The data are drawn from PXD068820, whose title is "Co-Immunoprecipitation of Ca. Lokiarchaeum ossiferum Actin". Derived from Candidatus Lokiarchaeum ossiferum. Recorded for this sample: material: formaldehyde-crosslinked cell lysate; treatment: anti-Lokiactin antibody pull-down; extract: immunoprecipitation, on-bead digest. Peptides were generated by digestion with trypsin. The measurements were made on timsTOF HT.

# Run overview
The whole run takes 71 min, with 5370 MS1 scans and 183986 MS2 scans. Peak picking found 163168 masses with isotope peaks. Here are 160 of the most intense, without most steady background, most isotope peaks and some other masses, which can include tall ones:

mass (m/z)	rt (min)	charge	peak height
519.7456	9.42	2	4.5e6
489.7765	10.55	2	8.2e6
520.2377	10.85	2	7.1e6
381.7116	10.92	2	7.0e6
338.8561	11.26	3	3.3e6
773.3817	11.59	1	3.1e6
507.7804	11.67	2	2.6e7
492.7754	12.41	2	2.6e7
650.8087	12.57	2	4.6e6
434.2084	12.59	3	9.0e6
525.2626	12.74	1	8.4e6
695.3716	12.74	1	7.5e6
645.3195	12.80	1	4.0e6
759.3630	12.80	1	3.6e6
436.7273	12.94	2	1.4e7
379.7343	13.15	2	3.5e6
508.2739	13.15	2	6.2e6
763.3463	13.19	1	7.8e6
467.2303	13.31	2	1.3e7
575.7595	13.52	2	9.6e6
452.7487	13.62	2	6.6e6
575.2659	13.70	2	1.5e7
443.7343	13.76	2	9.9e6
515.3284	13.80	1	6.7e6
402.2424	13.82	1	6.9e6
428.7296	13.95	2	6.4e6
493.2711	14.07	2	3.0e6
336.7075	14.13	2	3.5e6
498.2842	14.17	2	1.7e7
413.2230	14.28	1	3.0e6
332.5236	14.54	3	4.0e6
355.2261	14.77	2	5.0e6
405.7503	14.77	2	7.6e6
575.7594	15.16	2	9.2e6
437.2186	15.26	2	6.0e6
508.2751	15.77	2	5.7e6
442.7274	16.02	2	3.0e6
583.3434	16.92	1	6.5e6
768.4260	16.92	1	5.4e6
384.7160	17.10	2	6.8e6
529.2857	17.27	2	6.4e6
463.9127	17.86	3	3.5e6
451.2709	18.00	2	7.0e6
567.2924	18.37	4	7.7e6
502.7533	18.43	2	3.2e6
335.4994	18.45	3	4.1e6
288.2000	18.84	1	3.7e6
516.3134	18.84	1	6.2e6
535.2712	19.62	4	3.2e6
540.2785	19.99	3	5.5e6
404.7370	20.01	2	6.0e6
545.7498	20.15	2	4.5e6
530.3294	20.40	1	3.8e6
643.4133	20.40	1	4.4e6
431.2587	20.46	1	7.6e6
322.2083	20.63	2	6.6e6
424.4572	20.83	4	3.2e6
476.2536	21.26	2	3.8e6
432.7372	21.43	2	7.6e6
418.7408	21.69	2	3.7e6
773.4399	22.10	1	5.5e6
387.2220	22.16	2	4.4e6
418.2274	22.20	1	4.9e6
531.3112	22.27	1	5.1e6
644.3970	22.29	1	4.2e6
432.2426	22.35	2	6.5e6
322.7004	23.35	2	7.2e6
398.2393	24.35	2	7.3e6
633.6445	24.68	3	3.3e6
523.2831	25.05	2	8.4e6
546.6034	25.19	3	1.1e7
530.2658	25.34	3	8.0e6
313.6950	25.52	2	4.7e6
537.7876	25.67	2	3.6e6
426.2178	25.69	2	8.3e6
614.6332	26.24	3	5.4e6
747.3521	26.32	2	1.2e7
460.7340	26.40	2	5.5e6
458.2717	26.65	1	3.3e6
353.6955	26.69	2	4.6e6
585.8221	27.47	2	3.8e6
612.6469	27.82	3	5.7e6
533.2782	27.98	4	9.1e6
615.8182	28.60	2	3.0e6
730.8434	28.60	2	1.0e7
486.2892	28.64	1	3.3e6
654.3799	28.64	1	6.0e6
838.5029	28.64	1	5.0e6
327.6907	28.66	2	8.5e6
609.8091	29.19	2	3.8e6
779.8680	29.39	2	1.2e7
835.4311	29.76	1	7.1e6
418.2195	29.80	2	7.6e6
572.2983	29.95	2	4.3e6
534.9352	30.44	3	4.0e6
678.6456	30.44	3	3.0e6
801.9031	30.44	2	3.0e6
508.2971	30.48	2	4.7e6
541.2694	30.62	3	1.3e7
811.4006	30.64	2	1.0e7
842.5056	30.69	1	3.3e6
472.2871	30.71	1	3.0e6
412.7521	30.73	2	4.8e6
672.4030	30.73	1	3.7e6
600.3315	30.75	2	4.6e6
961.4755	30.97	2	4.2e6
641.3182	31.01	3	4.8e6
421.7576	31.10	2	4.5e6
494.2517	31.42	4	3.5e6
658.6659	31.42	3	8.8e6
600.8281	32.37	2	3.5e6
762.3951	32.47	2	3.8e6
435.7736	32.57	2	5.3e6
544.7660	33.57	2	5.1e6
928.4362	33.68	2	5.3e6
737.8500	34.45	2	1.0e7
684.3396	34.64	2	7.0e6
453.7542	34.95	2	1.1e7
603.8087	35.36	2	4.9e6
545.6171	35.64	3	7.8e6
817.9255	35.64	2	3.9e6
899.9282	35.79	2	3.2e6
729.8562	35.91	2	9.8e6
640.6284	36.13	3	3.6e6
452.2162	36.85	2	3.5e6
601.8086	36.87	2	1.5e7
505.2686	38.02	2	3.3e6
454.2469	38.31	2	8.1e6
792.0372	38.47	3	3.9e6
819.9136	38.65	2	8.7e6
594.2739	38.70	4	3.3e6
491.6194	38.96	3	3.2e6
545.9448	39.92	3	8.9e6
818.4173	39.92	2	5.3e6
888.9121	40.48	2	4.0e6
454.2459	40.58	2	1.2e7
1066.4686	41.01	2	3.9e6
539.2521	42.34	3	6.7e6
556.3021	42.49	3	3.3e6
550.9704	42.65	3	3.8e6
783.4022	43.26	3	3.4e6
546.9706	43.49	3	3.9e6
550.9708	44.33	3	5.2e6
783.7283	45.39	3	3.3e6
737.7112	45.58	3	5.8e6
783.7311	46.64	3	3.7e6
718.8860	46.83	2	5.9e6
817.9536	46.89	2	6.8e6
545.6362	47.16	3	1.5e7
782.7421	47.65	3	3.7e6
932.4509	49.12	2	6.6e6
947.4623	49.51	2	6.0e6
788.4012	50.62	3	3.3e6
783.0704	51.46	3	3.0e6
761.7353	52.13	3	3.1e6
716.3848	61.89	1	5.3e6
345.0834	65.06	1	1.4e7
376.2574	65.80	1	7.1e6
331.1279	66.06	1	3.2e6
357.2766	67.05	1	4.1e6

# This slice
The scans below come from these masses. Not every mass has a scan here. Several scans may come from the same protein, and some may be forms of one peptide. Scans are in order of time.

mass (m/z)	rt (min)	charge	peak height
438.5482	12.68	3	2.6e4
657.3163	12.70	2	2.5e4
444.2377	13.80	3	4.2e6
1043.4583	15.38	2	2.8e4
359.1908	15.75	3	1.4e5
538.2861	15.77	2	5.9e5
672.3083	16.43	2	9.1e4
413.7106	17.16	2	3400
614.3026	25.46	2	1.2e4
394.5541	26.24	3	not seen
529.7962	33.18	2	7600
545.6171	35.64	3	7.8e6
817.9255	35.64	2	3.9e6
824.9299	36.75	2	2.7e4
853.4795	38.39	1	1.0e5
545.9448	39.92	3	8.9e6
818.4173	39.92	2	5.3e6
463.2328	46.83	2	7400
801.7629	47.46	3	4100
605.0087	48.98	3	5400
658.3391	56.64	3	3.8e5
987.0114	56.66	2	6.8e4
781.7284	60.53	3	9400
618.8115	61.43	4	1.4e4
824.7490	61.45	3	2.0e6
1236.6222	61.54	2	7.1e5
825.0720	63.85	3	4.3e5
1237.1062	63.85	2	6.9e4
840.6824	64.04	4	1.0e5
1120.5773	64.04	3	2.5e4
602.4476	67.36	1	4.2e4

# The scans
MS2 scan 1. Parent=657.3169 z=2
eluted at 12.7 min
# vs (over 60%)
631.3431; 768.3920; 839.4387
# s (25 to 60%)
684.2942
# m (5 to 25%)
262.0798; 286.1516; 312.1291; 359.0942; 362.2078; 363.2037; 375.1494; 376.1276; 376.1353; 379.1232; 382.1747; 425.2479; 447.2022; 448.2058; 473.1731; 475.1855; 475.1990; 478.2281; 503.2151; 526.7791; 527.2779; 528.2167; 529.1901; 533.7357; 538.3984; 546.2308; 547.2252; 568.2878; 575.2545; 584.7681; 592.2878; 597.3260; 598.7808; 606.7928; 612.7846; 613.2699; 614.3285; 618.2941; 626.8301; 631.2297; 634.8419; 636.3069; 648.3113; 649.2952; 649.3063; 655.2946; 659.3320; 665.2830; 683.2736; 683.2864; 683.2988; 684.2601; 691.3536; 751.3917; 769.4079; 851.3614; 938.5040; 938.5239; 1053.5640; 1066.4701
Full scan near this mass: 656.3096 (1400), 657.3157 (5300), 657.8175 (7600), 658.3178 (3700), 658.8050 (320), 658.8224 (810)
Likeliest peptide: TC[Carbamidomethyl]NVAHPATNTK
Est. probability: 0.99
Close rivals: none found
Fragment ions:
m/z 362.2078: y3
m/z 376.1276: b3
m/z 447.2022: a4
m/z 475.1990: b4
m/z 526.7791: y10^2
m/z 527.2779: y10^2 M+1
m/z 528.2167: b5-H2O
m/z 533.7357: b10^2
m/z 546.2308: b5
m/z 575.2545: b11-H2O^2
m/z 606.7928: y11^2
m/z 631.3431: y6
m/z 648.3113: parent-H2O^2
m/z 655.2946: a6
m/z 665.2830: b6-H2O
m/z 683.2988: b6
m/z 768.3920: y7
m/z 839.4387: y8
m/z 938.5040: y9
m/z 1066.4701: b10

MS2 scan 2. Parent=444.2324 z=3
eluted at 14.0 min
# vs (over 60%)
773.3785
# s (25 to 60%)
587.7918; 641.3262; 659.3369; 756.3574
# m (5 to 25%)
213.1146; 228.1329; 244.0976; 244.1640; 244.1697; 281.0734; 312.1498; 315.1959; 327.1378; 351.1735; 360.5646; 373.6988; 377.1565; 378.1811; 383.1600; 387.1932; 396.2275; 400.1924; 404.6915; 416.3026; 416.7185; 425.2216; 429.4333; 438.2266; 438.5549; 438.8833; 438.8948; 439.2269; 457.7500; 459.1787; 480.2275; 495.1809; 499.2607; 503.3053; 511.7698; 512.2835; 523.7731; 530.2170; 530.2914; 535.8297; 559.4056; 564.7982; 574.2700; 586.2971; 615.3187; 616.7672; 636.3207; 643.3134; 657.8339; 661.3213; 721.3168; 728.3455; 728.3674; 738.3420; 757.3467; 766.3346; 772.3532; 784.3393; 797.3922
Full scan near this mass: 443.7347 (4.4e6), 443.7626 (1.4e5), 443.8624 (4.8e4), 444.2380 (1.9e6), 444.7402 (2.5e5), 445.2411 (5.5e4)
Likeliest peptide: RENVSGEVERR
Est. probability: 0.90
Close rivals: none found
From: VCP-like ATPase (NEF87_005018, A0ABY6HYW3)
Fragment ions:
m/z 400.1924: b3
m/z 416.7185: y7^2
m/z 438.2266: parent-H2O^3
m/z 438.5549: parent-NH3^3
m/z 499.2607: b4
m/z 586.2971: b5
m/z 587.7918: y10^2
m/z 615.3187: a6
m/z 643.3134: b6
m/z 728.3674: y6-NH3
m/z 772.3532: b7

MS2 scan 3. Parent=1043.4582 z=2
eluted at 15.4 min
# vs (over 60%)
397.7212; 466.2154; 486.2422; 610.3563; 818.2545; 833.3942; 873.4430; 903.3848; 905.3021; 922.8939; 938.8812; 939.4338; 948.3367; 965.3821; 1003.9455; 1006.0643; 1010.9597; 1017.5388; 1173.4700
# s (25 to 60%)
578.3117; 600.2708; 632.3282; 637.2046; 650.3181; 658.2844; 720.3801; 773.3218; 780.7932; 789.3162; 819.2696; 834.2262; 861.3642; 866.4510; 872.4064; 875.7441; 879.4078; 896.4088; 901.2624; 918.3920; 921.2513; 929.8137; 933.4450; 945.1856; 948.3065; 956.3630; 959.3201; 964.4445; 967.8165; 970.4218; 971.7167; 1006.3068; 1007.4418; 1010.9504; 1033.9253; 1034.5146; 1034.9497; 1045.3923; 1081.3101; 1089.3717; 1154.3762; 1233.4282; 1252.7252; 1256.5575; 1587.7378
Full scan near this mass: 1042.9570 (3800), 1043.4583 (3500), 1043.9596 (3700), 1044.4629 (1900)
Likeliest peptide: not identified

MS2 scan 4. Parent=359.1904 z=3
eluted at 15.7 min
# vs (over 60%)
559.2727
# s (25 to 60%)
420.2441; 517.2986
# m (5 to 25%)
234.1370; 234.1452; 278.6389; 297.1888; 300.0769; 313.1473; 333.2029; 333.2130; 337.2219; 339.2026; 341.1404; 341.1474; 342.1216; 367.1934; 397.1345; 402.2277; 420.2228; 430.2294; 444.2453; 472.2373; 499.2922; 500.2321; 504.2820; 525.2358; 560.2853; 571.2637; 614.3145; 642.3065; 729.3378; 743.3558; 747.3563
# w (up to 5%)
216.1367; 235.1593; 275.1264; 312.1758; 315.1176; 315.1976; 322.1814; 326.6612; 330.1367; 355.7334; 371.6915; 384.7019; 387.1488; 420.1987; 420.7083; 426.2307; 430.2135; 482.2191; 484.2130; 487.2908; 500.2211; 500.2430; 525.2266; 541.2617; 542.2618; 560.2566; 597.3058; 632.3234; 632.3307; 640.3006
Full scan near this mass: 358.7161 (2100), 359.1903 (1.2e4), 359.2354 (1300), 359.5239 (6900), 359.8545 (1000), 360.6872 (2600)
Likeliest peptide: SLKDDPSVSK
Est. probability: 0.99
Close rivals: none found
From: Immunoglobulin G-binding protein A (spa, P38507, Staphylococcus aureus), a common contaminant
Fragment ions:
m/z 216.1367: y2-H2O
m/z 234.1452: y2
m/z 333.2130: y3
m/z 420.2441: y4
m/z 426.2307: b4-H2O
m/z 444.2453: b4
m/z 472.2373: LKDD internal
m/z 499.2922: y5-H2O
m/z 517.2986: y5
m/z 541.2617: b5-H2O
m/z 559.2727: b5
m/z 614.3145: y6-H2O
m/z 632.3234: y6
m/z 729.3378: y7-H2O
m/z 743.3558: b7
m/z 747.3563: y7

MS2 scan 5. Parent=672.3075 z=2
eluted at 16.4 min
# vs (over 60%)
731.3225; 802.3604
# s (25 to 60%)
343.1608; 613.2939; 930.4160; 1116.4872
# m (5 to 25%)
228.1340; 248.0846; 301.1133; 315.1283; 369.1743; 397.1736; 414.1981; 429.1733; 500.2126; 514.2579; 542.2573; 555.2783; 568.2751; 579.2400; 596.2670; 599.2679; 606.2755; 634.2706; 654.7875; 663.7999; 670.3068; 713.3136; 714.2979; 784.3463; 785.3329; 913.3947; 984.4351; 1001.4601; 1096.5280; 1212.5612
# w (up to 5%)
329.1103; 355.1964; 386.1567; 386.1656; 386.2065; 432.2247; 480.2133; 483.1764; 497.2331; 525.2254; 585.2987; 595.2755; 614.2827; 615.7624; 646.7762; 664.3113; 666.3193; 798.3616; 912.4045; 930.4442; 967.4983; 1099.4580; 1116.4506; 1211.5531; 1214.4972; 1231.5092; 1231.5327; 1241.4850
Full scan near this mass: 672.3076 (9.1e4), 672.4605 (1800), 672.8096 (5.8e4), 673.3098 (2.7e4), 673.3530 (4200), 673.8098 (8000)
Likeliest peptide: LNDAQAPKEEDN
Est. probability: 0.99
Close rivals: none found
From: Immunoglobulin G-binding protein A (spa, P38507, Staphylococcus aureus), a common contaminant
Fragment ions:
m/z 228.1340: b2
m/z 248.0846: y2
m/z 301.1133: NDA internal
m/z 315.1283: DAQ internal
m/z 343.1608: b3
m/z 355.1964: PKE internal
m/z 386.1656: DAQA internal
m/z 386.2065: a4
m/z 397.1736: b4-NH3
m/z 414.1981: b4
m/z 429.1733: NDAQ internal
m/z 514.2579: a5
m/z 525.2254: b5-NH3
m/z 542.2573: b5
m/z 585.2987: a6
m/z 595.2755: b6-H2O
m/z 596.2670: b6-NH3
m/z 599.2679: PKEED internal
m/z 606.2755: b11^2
m/z 613.2939: b6
m/z 615.7624: y11^2
m/z 634.2706: y5
m/z 663.7999: parent-NH3^2
m/z 713.3136: y6-H2O
m/z 714.2979: y6-NH3
m/z 731.3225: y6
m/z 784.3463: y7-H2O
m/z 785.3329: y7-NH3
m/z 802.3604: y7
m/z 912.4045: y8-H2O
m/z 913.3947: y8-NH3
m/z 930.4160: y8
m/z 967.4983: b9
m/z 984.4351: y9-NH3
m/z 1001.4601: y9
m/z 1096.5280: b10
m/z 1099.4580: y10-NH3
m/z 1116.4872: y10
m/z 1211.5531: b11

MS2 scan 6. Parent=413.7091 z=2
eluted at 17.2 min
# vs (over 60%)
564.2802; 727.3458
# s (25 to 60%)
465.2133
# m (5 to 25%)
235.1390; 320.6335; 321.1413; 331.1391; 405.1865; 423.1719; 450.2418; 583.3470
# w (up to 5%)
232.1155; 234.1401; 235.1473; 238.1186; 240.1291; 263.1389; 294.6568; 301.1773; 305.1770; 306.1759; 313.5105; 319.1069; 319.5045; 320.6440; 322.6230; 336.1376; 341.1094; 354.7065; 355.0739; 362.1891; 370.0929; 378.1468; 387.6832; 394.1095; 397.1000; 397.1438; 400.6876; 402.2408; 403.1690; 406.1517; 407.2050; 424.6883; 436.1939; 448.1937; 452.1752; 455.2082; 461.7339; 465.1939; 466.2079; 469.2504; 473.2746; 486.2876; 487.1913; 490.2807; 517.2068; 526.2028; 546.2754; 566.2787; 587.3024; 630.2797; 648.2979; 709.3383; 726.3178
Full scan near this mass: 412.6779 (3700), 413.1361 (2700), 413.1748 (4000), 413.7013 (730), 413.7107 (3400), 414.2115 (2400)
Likeliest peptide: VYVC[Carbamidomethyl]ASK
Est. probability: 0.98
Close rivals: none found
From: DNA-directed RNA polymerase subunit Rpo12 (rpo12, A0ABY6HS71)
Fragment ions:
m/z 235.1473: a2
m/z 263.1389: b2
m/z 319.1069: C[Carbamidomethyl]AS internal
m/z 423.1719: YVC[Carbamidomethyl] internal
m/z 465.2133: y4
m/z 546.2754: y5-H2O
m/z 564.2802: y5
m/z 709.3383: y6-H2O
m/z 727.3458: y6

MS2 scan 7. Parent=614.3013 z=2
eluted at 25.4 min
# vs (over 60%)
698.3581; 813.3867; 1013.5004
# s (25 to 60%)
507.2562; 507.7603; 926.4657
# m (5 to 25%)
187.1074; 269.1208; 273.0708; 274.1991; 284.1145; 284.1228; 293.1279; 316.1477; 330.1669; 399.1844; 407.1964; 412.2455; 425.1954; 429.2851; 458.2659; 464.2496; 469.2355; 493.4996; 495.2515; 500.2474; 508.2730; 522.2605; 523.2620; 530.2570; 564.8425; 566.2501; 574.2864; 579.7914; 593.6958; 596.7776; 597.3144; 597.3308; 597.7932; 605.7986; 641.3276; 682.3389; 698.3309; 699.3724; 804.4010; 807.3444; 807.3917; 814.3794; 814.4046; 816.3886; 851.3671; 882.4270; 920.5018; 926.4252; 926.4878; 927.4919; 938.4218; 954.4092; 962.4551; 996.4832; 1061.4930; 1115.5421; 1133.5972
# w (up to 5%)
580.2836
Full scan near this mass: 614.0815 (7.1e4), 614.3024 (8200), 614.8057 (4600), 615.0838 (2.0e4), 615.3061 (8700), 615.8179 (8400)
Likeliest peptide: DVSLDTGEHVR
Est. probability: 0.99
Close rivals: none found
From: GTP-binding protein (NEF87_002639, A0ABY6HUX2)
Fragment ions:
m/z 187.1074: a2
m/z 284.1228: b3-H2O
m/z 316.1477: SLD internal
m/z 330.1669: LDT internal
m/z 407.1964: y7^2
m/z 507.2562: y9^2
m/z 507.7603: y9^2 M+1
m/z 523.2620: y4-NH3
m/z 580.2836: y5-NH3
m/z 597.3144: y5
m/z 605.7986: parent-NH3^2
m/z 698.3581: y6
m/z 813.3867: y7
m/z 926.4252: a9
m/z 926.4657: y8
m/z 954.4092: b9
m/z 996.4832: y9-NH3
m/z 1013.5004: y9

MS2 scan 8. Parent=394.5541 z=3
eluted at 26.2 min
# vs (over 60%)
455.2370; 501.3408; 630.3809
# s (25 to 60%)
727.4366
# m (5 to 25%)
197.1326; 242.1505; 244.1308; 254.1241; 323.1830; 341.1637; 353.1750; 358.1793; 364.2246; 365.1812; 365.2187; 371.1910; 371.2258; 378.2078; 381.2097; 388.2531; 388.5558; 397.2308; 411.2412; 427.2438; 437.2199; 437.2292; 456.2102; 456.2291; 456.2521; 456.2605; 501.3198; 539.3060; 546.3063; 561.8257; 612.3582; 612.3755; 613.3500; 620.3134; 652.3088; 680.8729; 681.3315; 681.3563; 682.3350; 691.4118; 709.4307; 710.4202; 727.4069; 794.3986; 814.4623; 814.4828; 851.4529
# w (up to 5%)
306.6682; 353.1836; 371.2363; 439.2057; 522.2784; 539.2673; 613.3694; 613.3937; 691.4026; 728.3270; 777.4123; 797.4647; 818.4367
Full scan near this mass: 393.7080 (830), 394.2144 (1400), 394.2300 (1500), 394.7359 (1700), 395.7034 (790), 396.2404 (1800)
Likeliest peptide: NRPSPELQLK
Est. probability: 0.90
Close rivals: none found
From: Uncharacterized protein (NEF87_004085, A0ABY6HW94)
Fragment ions:
m/z 242.1505: LQ internal
m/z 254.1241: b2-NH3
m/z 341.1637: b6^2
m/z 353.1836: ELQ-H2O internal
m/z 364.2246: y6^2
m/z 371.1910: ELQ internal
m/z 371.2258: y3-NH3
m/z 388.2531: y3
m/z 388.5558: parent-H2O^3
m/z 427.2438: a4
m/z 437.2292: b4-H2O
m/z 455.2370: b4
m/z 456.2605: y8^2
m/z 501.3408: y4
m/z 612.3755: y5-H2O
m/z 613.3500: y5-NH3
m/z 630.3809: y5
m/z 681.3315: b6
m/z 709.4307: y6-H2O
m/z 710.4202: y6-NH3
m/z 727.4366: y6
m/z 814.4623: y7

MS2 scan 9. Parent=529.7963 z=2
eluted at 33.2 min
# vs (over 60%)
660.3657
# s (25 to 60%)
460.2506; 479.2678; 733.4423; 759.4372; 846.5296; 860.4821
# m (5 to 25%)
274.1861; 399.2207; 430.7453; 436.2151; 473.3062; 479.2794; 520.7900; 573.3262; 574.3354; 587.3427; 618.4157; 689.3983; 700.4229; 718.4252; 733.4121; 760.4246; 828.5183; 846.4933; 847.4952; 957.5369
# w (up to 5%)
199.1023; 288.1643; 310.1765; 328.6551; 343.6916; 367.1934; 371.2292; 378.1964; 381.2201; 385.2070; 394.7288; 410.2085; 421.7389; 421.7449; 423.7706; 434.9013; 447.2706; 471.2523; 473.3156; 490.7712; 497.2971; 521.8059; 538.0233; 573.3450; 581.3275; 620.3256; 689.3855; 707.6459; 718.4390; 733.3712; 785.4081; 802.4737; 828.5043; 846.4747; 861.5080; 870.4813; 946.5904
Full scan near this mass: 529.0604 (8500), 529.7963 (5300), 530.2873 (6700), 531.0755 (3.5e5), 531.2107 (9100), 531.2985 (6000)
Likeliest peptide: TPTVSIGEVR
Est. probability: 0.99
Close rivals: none found
From: VCP-like ATPase (NEF87_005018, A0ABY6HYW3)
Fragment ions:
m/z 274.1861: y2
m/z 371.2292: a4
m/z 381.2201: b4-H2O
m/z 385.2070: PTVS internal
m/z 399.2207: b4
m/z 421.7389: y8-H2O^2
m/z 430.7453: y8^2
m/z 460.2506: y4
m/z 479.2678: y9^2
m/z 520.7900: parent-H2O^2
m/z 573.3262: y5
m/z 581.3275: b6-H2O
m/z 660.3657: y6
m/z 759.4372: y7
m/z 785.4081: b8
m/z 860.4821: y8
m/z 957.5369: y9

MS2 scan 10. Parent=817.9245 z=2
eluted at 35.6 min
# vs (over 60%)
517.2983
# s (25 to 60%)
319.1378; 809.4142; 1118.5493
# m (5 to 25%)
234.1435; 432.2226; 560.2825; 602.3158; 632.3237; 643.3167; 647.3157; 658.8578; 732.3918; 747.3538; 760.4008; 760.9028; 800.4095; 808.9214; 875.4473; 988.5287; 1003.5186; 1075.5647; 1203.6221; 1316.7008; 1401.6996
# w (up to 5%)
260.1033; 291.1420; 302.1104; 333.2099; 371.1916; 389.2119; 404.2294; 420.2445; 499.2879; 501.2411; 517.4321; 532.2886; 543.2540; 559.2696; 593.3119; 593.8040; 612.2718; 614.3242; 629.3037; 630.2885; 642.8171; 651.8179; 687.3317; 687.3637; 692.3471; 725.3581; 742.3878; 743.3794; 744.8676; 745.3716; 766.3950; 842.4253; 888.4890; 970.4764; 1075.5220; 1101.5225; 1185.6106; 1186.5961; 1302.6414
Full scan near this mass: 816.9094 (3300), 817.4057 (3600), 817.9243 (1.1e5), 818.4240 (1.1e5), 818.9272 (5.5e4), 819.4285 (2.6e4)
Relative to scan 4, the neutral mass is about 559.29 Da heavier. Shared peaks include scan 4's y2, y3, y4, y5, y6 and y7. Moved by the same mass: that scan's b4 to 1003.5186 (b9 here), b5 to 1118.5493 (b10 here), b7 to 1302.6414 (b12 here).
Likeliest peptide: NGFIQSLKDDPSVSK
Est. probability: 0.99
Close rivals: none found
From: Immunoglobulin G-binding protein A (spa, P38507, Staphylococcus aureus), a common contaminant
Fragment ions:
m/z 234.1435: y2
m/z 291.1420: a3
m/z 302.1104: b3-NH3
m/z 319.1378: b3
m/z 333.2099: y3
m/z 371.1916: PSVS internal
m/z 404.2294: a4
m/z 420.2445: y4
m/z 432.2226: b4
m/z 499.2879: y5-H2O
m/z 517.2983: y5
m/z 532.2886: a5
m/z 543.2540: b5-NH3
m/z 560.2825: b5
m/z 593.3119: y11-H2O^2
m/z 593.8040: y11-NH3^2
m/z 602.3158: y11^2
m/z 629.3037: b6-H2O
m/z 630.2885: b6-NH3
m/z 632.3237: y6
m/z 642.8171: b12-H2O^2
m/z 643.3167: b12-H2O^2 M+1
m/z 647.3157: b6
m/z 651.8179: b12^2
m/z 658.8578: y12^2
m/z 692.3471: b13-H2O^2
m/z 732.3918: y13^2
m/z 742.3878: b7-H2O
m/z 743.3794: b7-NH3
m/z 744.8676: b14^2
m/z 745.3716: b14^2 M+1
m/z 747.3538: y7
m/z 760.4008: b7
m/z 760.9028: y14^2
m/z 808.9214: parent-H2O^2
m/z 809.4142: parent-NH3^2
m/z 875.4473: y8
m/z 888.4890: b8
m/z 988.5287: y9
m/z 1003.5186: b9
m/z 1075.5647: y10
m/z 1101.5225: b10-NH3
m/z 1118.5493: b10
m/z 1185.6106: y11-H2O
m/z 1186.5961: y11-NH3
m/z 1203.6221: y11
m/z 1302.6414: b12
m/z 1316.7008: y12
m/z 1401.6996: b13

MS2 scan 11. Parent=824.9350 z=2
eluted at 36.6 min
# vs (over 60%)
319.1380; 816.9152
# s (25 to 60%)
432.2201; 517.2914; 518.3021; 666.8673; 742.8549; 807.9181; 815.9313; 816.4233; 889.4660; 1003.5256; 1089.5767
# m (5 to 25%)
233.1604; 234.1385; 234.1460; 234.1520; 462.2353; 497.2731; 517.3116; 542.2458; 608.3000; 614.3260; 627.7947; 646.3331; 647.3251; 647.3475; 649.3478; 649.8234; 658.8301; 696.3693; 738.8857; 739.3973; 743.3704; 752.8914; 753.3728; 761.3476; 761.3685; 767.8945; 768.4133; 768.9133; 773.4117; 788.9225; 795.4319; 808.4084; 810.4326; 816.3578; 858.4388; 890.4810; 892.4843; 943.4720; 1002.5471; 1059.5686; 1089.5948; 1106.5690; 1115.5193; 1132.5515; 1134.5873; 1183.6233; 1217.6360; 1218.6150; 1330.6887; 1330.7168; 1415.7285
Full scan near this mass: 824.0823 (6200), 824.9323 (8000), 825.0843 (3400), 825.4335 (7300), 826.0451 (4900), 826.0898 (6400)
Likeliest peptide: unknown

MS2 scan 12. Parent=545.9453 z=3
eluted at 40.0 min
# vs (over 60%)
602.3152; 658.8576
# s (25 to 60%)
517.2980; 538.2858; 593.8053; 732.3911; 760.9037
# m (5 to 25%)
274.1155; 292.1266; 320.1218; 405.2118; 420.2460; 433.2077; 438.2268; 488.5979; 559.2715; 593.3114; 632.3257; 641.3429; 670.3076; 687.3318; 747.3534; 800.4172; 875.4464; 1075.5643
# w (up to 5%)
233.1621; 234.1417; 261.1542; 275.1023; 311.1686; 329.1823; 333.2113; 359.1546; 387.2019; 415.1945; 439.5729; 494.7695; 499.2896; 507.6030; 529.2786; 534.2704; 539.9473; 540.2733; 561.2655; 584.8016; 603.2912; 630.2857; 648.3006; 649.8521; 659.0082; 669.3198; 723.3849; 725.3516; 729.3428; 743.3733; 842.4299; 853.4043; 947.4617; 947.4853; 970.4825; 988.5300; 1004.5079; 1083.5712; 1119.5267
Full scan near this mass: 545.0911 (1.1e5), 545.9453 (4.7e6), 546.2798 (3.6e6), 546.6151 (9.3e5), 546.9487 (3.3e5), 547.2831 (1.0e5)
Against scan 10, the neutral mass is about 0.98 Da heavier. Recurring here: that scan's y7, y8, y9, y10, y11^2, y12^2, y13^2 and y14^2. Moved by the same mass: scan 10's b3 to 320.1218, b4 to 433.2077, b5 to 561.2655, b6 to 648.3006, b9 to 1004.5079.
Likeliest peptide: N[Deamidated]GFIQSLKDDPSVSK
Est. probability: 0.99
Close rivals: none found
From: Immunoglobulin G-binding protein A (spa, P38507, Staphylococcus aureus), a common contaminant
Fragment ions:
m/z 234.1417: y2
m/z 292.1266: a3
m/z 320.1218: b3
m/z 329.1823: IQS internal
m/z 333.2113: y3
m/z 359.1546: KDD internal
m/z 405.2118: a4
m/z 415.1945: b4-H2O
m/z 420.2460: y4
m/z 433.2077: b4
m/z 438.2268: y8^2
m/z 439.5729: y12^3
m/z 488.5979: y13^3
m/z 494.7695: y9^2
m/z 499.2896: y5-H2O
m/z 507.6030: y14^3
m/z 517.2980: y5
m/z 529.2786: y10-H2O^2
m/z 538.2858: y10^2
m/z 539.9473: parent-H2O^3
m/z 540.2733: parent-NH3^3
m/z 561.2655: b5
m/z 593.3114: y11-H2O^2
m/z 593.8053: y11-NH3^2
m/z 602.3152: y11^2
m/z 630.2857: b6-H2O
m/z 632.3257: y6
m/z 648.3006: b6
m/z 649.8521: y12-H2O^2
m/z 658.8576: y12^2
m/z 723.3849: y13-H2O^2
m/z 729.3428: y7-H2O
m/z 732.3911: y13^2
m/z 743.3733: b7-H2O
m/z 747.3534: y7
m/z 760.9037: y14^2
m/z 875.4464: y8
m/z 988.5300: y9
m/z 1004.5079: b9
m/z 1075.5643: y10
m/z 1119.5267: b10

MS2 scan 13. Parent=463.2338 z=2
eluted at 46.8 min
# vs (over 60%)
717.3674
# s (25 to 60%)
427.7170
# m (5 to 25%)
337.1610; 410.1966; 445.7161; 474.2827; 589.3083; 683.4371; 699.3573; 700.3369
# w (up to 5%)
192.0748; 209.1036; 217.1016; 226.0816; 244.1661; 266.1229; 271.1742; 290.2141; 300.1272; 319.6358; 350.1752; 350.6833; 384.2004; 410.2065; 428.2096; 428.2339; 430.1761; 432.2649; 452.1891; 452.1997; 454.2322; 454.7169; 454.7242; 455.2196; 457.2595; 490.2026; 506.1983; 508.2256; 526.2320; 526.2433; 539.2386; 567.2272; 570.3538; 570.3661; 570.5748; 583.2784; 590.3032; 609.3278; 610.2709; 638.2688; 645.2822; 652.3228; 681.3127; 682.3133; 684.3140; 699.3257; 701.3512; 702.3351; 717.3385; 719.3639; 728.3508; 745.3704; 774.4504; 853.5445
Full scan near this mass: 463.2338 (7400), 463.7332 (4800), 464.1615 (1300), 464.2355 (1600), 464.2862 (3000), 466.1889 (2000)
Likeliest peptide: no peptide assigned

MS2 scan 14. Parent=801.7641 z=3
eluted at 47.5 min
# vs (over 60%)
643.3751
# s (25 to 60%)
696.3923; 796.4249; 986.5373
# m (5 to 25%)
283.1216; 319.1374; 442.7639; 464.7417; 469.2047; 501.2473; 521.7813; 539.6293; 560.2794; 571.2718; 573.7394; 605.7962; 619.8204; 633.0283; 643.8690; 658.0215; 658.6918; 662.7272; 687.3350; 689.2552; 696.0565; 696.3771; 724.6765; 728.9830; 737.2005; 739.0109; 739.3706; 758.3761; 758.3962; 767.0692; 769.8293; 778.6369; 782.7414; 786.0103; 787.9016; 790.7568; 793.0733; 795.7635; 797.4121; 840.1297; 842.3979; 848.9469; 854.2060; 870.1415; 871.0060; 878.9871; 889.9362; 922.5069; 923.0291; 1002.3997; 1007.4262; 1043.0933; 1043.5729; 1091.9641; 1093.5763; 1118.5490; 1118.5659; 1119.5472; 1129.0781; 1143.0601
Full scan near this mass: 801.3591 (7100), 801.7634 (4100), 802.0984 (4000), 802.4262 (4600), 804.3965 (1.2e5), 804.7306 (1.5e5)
Likeliest peptide: NGFIQSLKDDPSVSK[Methyl]EILAEAK
Est. probability: 0.15
Close rivals: NGFIQSLKDDPSVSKEILAE[Methyl]AK (0.10); NGFIQSLKDDPSVSKE[Methyl]ILAEAK (0.10); something else (0.65)
From: Immunoglobulin G-binding protein A (spa, P38507, Staphylococcus aureus), a common contaminant, if the peptide is right
Fragment ions for the leading candidate:
m/z 319.1374: b3
m/z 560.2794: b5
m/z 643.3751: y12^2
m/z 758.3962: y14^2
m/z 795.7635: parent-H2O^3
m/z 878.9871: y16^2
m/z 922.5069: y17^2
m/z 986.5373: y18^2
m/z 1043.0933: y19^2
m/z 1093.5763: b20^2
m/z 1118.5490: b10
m/z 1129.0781: b21^2

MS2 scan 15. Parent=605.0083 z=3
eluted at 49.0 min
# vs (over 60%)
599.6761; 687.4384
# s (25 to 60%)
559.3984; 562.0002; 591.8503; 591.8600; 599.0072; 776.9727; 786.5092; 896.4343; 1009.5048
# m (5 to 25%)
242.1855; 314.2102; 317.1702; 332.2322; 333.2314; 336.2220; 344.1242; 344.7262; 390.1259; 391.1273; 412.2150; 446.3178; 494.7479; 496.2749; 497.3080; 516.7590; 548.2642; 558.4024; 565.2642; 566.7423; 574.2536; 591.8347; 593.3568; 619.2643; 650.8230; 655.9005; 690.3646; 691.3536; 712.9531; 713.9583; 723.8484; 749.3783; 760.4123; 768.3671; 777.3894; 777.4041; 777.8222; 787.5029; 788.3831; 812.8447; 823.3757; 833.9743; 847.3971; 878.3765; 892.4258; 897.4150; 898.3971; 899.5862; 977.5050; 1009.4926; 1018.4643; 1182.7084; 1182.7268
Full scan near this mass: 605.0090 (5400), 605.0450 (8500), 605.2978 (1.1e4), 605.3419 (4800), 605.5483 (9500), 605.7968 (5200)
Likeliest peptide: EMELKPGEIVEIIGKK
Est. probability: 0.99
Close rivals: none found
From: VCP-like ATPase (NEF87_005018, A0ABY6HYW3)
Fragment ions:
m/z 332.2322: y3
m/z 390.1259: b3
m/z 496.2749: PGEIV internal
m/z 558.4024: y5
m/z 562.0002: y15^3
m/z 591.8600: y11^2
m/z 599.0072: parent-H2O^3
m/z 655.9005: y12^2
m/z 687.4384: y6
m/z 768.3671: b7-NH3
m/z 776.9727: y14^2
m/z 786.5092: y7
m/z 833.9743: b15^2
m/z 896.4343: b8-H2O
m/z 897.4150: b8-NH3
m/z 899.5862: y8
m/z 1009.5048: b9-H2O
m/z 1182.7084: y11

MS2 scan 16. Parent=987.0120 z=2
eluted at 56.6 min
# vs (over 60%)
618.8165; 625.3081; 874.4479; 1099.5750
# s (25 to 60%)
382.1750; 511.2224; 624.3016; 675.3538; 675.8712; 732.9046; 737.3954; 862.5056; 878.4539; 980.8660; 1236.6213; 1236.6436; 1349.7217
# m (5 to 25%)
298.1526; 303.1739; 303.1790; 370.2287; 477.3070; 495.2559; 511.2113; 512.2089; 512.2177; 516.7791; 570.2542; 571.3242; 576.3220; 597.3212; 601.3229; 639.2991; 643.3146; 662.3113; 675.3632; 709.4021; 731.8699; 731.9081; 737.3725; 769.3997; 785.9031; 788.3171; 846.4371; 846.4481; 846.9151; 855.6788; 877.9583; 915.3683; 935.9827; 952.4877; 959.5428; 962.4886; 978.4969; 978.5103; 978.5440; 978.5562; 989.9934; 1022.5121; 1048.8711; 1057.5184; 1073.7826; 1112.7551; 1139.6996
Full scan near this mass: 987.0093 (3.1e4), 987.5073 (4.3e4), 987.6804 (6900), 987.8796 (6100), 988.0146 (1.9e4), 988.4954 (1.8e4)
Likeliest peptide: AFYEILHLPNLTEEQR
Est. probability: 0.98
Close rivals: none found
From: Immunoglobulin G-binding protein A (spa, P38507, Staphylococcus aureus), a common contaminant
Fragment ions:
m/z 303.1790: y2
m/z 382.1750: b3
m/z 511.2224: b4
m/z 618.8165: y10^2
m/z 624.3016: b5
m/z 662.3113: y5
m/z 675.3632: y11^2
m/z 731.9081: y12^2
m/z 737.3954: b6
m/z 846.4481: a7
m/z 874.4479: b7
m/z 877.9583: y14^2
m/z 878.4539: y14^2 M+1
m/z 978.4969: parent-NH3^2
m/z 1099.5750: y9
m/z 1236.6436: y10
m/z 1349.7217: y11

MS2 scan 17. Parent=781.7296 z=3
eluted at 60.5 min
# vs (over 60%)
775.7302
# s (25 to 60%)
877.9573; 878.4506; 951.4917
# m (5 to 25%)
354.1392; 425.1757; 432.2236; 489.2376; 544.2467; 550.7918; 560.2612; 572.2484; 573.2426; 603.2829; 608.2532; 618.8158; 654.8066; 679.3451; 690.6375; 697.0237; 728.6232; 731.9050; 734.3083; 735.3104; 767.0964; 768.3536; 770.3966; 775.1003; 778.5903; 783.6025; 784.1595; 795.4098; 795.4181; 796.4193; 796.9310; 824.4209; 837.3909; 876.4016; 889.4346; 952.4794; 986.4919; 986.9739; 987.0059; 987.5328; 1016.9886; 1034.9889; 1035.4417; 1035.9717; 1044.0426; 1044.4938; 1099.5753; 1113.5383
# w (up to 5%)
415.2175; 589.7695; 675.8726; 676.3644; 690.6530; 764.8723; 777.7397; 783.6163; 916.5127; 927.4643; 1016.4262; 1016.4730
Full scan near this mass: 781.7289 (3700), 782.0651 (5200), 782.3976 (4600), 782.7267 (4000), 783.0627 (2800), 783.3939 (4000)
Compared with scan 16, this peptide measures about 370.16 Da heavier. The peaks in common include that scan's y9, y10^2, y12^2 and y14^2.
Likeliest peptide: QQNAFYEILHLPNLTEEQR
Est. probability: 0.99
Close rivals: none found
From: Immunoglobulin G-binding protein A (spa, P38507, Staphylococcus aureus), a common contaminant
Fragment ions:
m/z 354.1392: b3-NH3
m/z 425.1757: b4-NH3
m/z 432.2236: y3
m/z 544.2467: y4-NH3
m/z 572.2484: b5-NH3
m/z 618.8158: y10^2
m/z 679.3451: b11^2
m/z 731.9050: y12^2
m/z 735.3104: b6-NH3
m/z 775.7302: parent-H2O^3
m/z 796.4193: y13^2
m/z 877.9573: y14^2
m/z 889.4346: y7
m/z 951.4917: y15^2
m/z 986.4919: y8
m/z 987.0059: y16^2
m/z 1044.0426: y17^2
m/z 1099.5753: y9

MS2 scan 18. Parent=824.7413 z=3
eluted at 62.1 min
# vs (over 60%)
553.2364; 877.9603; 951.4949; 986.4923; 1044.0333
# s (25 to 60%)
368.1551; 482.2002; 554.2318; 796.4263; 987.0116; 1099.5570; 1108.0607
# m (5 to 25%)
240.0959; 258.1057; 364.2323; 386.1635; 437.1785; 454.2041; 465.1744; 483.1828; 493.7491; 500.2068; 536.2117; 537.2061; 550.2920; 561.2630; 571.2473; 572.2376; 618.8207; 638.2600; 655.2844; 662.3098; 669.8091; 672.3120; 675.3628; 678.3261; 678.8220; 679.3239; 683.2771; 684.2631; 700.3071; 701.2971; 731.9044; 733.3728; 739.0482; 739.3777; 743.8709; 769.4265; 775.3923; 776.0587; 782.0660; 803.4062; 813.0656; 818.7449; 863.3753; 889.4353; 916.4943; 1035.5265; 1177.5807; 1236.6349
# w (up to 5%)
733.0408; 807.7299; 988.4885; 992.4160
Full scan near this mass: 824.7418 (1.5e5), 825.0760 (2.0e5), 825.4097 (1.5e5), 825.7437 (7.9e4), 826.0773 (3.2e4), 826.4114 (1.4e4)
Relative to scan 17, the neutral mass is about 129.04 Da heavier. Recurring here: scan 17's y8, y10^2, y12^2, y13^2, y14^2, y15^2, y16^2 and y17^2. Moved by the same mass, divided by the ion's charge: that scan's b11^2 to 743.8709 (b12^2 here), y3 to 561.2630 (y4 here).
Likeliest peptide: EQQNAFYEILHLPNLTEEQR
Est. probability: 0.99
Close rivals: none found
From: Immunoglobulin G-binding protein A (spa, P38507, Staphylococcus aureus), a common contaminant
Fragment ions:
m/z 240.0959: b2-H2O
m/z 258.1057: b2
m/z 364.2323: ILH internal
m/z 368.1551: b3-H2O
m/z 386.1635: b3
m/z 482.2002: b4-H2O
m/z 483.1828: b4-NH3
m/z 493.7491: y8^2
m/z 500.2068: b4
m/z 550.2920: y9^2
m/z 553.2364: b5-H2O
m/z 561.2630: y4
m/z 571.2473: b5
m/z 618.8207: y10^2
m/z 662.3098: y5
m/z 675.3628: y11^2
m/z 678.3261: b11-H2O^2
m/z 678.8220: b11-NH3^2
m/z 679.3239: b11-NH3^2 M+1
m/z 700.3071: b6-H2O
m/z 731.9044: y12^2
m/z 739.0482: y18^3
m/z 739.3777: y18^3 M+1
m/z 743.8709: b12^2
m/z 775.3923: y6
m/z 796.4263: y13^2
m/z 818.7449: parent-H2O^3
m/z 863.3753: b7-H2O
m/z 877.9603: y14^2
m/z 889.4353: y7
m/z 951.4949: y15^2
m/z 986.4923: y8
m/z 987.0116: y16^2
m/z 992.4160: b8-H2O
m/z 1035.5265: y17-NH3^2
m/z 1044.0333: y17^2
m/z 1108.0607: y18^2
m/z 1236.6349: y10

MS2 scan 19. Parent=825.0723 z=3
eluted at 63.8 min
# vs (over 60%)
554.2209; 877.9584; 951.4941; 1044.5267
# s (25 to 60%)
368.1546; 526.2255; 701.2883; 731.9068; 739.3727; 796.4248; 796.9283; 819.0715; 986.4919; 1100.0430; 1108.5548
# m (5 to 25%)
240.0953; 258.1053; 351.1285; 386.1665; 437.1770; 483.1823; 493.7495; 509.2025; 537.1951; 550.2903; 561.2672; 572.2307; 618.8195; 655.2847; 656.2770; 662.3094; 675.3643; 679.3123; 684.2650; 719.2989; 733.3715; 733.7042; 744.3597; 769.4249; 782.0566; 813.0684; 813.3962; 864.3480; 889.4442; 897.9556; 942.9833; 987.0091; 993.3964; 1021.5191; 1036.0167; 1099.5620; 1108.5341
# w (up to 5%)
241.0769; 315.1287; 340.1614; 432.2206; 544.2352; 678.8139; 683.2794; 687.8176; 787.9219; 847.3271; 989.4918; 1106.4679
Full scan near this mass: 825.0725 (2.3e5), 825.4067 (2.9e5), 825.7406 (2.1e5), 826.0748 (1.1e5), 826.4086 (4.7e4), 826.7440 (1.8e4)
Compared with scan 18, the neutral mass is about 0.99 Da heavier. Shared peaks include that scan's y9^2, y10^2, y11^2, y12^2, y13^2, y14^2, y15^2 and y16^2. Shifted by that mass, divided by the ion's charge: scan 18's b5 to 572.2307, b12^2 to 744.3597, y17^2 to 1044.5267, y18^2 to 1108.5548, y18^3 to 739.3727.
Likeliest peptide: EQQN[Deamidated]AFYEILHLPNLTEEQR
Est. probability: 0.99
Close rivals: none found
From: Immunoglobulin G-binding protein A (spa, P38507, Staphylococcus aureus), a common contaminant
Fragment ions:
m/z 240.0953: b2-H2O
m/z 258.1053: b2
m/z 315.1287: QN[Deamidated]A internal
m/z 368.1546: b3-H2O
m/z 386.1665: b3
m/z 432.2206: y3
m/z 483.1823: b4-H2O
m/z 493.7495: y8^2
m/z 544.2352: y4-NH3
m/z 550.2903: y9^2
m/z 554.2209: b5-H2O
m/z 561.2672: y4
m/z 572.2307: b5
m/z 618.8195: y10^2
m/z 662.3094: y5
m/z 675.3643: y11^2
m/z 678.8139: b11-H2O^2
m/z 679.3123: b11-NH3^2
m/z 687.8176: b11^2
m/z 701.2883: b6-H2O
m/z 719.2989: b6
m/z 731.9068: y12^2
m/z 739.3727: y18^3
m/z 744.3597: b12^2
m/z 782.0566: y19^3
m/z 787.9219: y13-NH3^2
m/z 796.4248: y13^2
m/z 796.9283: y13^2 M+1
m/z 819.0715: parent-H2O^3
m/z 864.3480: b7-H2O
m/z 877.9584: y14^2
m/z 889.4442: y7
m/z 942.9833: y15-NH3^2
m/z 951.4941: y15^2
m/z 986.4919: y8
m/z 987.0091: y16^2
m/z 993.3964: b8-H2O
m/z 1036.0167: y17-NH3^2
m/z 1044.5267: y17^2
m/z 1099.5620: y9
m/z 1100.0430: y18-NH3^2
m/z 1106.4679: b9-H2O
m/z 1108.5548: y18^2

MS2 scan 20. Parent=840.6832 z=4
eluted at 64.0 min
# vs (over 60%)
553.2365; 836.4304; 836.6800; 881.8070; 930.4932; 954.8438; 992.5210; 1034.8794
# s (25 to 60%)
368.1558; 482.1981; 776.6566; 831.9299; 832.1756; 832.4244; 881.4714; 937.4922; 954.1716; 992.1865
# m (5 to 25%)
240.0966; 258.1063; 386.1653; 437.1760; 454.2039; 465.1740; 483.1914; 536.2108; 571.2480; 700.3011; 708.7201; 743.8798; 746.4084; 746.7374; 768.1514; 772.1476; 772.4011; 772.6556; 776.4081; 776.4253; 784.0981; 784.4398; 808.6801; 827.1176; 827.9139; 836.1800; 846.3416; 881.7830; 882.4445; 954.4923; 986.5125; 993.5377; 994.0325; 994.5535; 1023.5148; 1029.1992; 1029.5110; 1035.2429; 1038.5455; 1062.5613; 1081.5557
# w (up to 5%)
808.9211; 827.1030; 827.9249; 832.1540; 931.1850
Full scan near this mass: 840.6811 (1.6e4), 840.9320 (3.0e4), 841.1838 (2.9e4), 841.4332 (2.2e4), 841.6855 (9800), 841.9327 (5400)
Relative to scan 18, the neutral mass is about 887.50 Da heavier. Shared peaks include scan 18's b2, b3, b5 and b12^2. Shifted by that mass, divided by the ion's charge: that scan's y8^2 to 937.4922 (y16^2 here), y9^2 to 994.0325 (y17^2 here), y10^2 to 1062.5613 (y18^2 here), y18^3 to 1034.8794 (y26^3 here).
Likeliest peptide: EQQNAFYEILHLPNLTEEQRNGFIQSLK
Est. probability: 0.90
Close rivals: none found
From: Immunoglobulin G-binding protein A (spa, P38507, Staphylococcus aureus), a common contaminant
Fragment ions:
m/z 240.0966: b2-H2O
m/z 258.1063: b2
m/z 368.1558: b3-H2O
m/z 386.1653: b3
m/z 482.1981: b4-H2O
m/z 483.1914: b4-NH3
m/z 553.2365: b5-H2O
m/z 571.2480: b5
m/z 700.3011: b6-H2O
m/z 708.7201: y18^3
m/z 743.8798: b12^2
m/z 746.4084: y19^3
m/z 746.7374: y19^3 M+1
m/z 776.4081: y26^4
m/z 776.6566: y26^4 M+1
m/z 784.0981: y20^3
m/z 784.4398: y20^3 M+1
m/z 827.1176: y21^3
m/z 836.1800: parent-H2O^4
m/z 836.4304: parent-NH3^4
m/z 836.6800: parent-NH3^4 M+1
m/z 881.4714: y22^3
m/z 881.8070: y22^3 M+1
m/z 930.4932: y23^3
m/z 937.4922: y16^2
m/z 954.1716: y24^3
m/z 992.1865: y25^3
m/z 992.5210: y25^3 M+1
m/z 994.0325: y17^2
m/z 1034.8794: y26^3
m/z 1062.5613: y18^2

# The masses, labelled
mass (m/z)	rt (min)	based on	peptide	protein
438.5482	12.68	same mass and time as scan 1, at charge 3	TC[Carbamidomethyl]NVAHPATNTK	-
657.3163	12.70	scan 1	TC[Carbamidomethyl]NVAHPATNTK	-
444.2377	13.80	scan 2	RENVSGEVERR	VCP-like ATPase (A0ABY6HYW3)
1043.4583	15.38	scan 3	unknown	-
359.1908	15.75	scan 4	SLKDDPSVSK	spa of Staphylococcus aureus, a contaminant
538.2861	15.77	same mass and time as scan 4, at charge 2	SLKDDPSVSK	spa of Staphylococcus aureus, a contaminant
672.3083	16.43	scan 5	LNDAQAPKEEDN	spa of Staphylococcus aureus, a contaminant
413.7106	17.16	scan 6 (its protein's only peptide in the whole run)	VYVC[Carbamidomethyl]ASK	rpo12 (rests on one peptide)
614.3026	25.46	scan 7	DVSLDTGEHVR	GTP-binding protein (A0ABY6HUX2)
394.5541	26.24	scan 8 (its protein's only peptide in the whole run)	NRPSPELQLK	Uncharacterized protein (A0ABY6HW94) (rests on one peptide)
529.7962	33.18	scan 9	TPTVSIGEVR	VCP-like ATPase (A0ABY6HYW3)
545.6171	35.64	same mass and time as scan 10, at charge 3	NGFIQSLKDDPSVSK	spa of Staphylococcus aureus, a contaminant
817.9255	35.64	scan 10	NGFIQSLKDDPSVSK	spa of Staphylococcus aureus, a contaminant
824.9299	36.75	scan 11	unknown	-
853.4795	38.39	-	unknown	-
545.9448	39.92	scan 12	N[Deamidated]GFIQSLKDDPSVSK	spa of Staphylococcus aureus, a contaminant
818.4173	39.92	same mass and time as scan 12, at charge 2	N[Deamidated]GFIQSLKDDPSVSK	spa of Staphylococcus aureus, a contaminant
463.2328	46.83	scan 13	unknown	-
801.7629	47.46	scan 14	NGFIQSLKDDPSVSK[Methyl]EILAEAK (only a guess)	spa of Staphylococcus aureus, a contaminant, if the peptide is right
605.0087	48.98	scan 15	EMELKPGEIVEIIGKK	VCP-like ATPase (A0ABY6HYW3)
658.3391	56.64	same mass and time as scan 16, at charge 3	AFYEILHLPNLTEEQR	spa of Staphylococcus aureus, a contaminant
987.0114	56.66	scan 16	AFYEILHLPNLTEEQR	spa of Staphylococcus aureus, a contaminant
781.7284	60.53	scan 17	QQNAFYEILHLPNLTEEQR	spa of Staphylococcus aureus, a contaminant
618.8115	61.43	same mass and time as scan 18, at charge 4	EQQNAFYEILHLPNLTEEQR	spa of Staphylococcus aureus, a contaminant
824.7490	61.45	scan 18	EQQNAFYEILHLPNLTEEQR	spa of Staphylococcus aureus, a contaminant
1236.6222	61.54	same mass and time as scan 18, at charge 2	EQQNAFYEILHLPNLTEEQR	spa of Staphylococcus aureus, a contaminant
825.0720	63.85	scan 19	EQQN[Deamidated]AFYEILHLPNLTEEQR	spa of Staphylococcus aureus, a contaminant
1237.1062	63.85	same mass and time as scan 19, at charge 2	EQQN[Deamidated]AFYEILHLPNLTEEQR	spa of Staphylococcus aureus, a contaminant
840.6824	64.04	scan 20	EQQNAFYEILHLPNLTEEQRNGFIQSLK	spa of Staphylococcus aureus, a contaminant
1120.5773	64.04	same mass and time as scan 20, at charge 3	EQQNAFYEILHLPNLTEEQRNGFIQSLK	spa of Staphylococcus aureus, a contaminant
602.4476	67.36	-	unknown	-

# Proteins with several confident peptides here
- Scans 2, 9 and 15: 3 peptides of VCP-like ATPase (NEF87_005018, A0ABY6HYW3). These scans cover residues 37-52, 162-171 and 319-329 of its 767 residues.
- Scans 4, 5, 10, 12, 16, 17, 18, 19 and 20: 7 peptides of Immunoglobulin G-binding protein A (spa, P38507, Staphylococcus aureus), a common contaminant. These scans cover residues 277-311 and 320-331 of its 508 residues. Scan 14 may belong here too.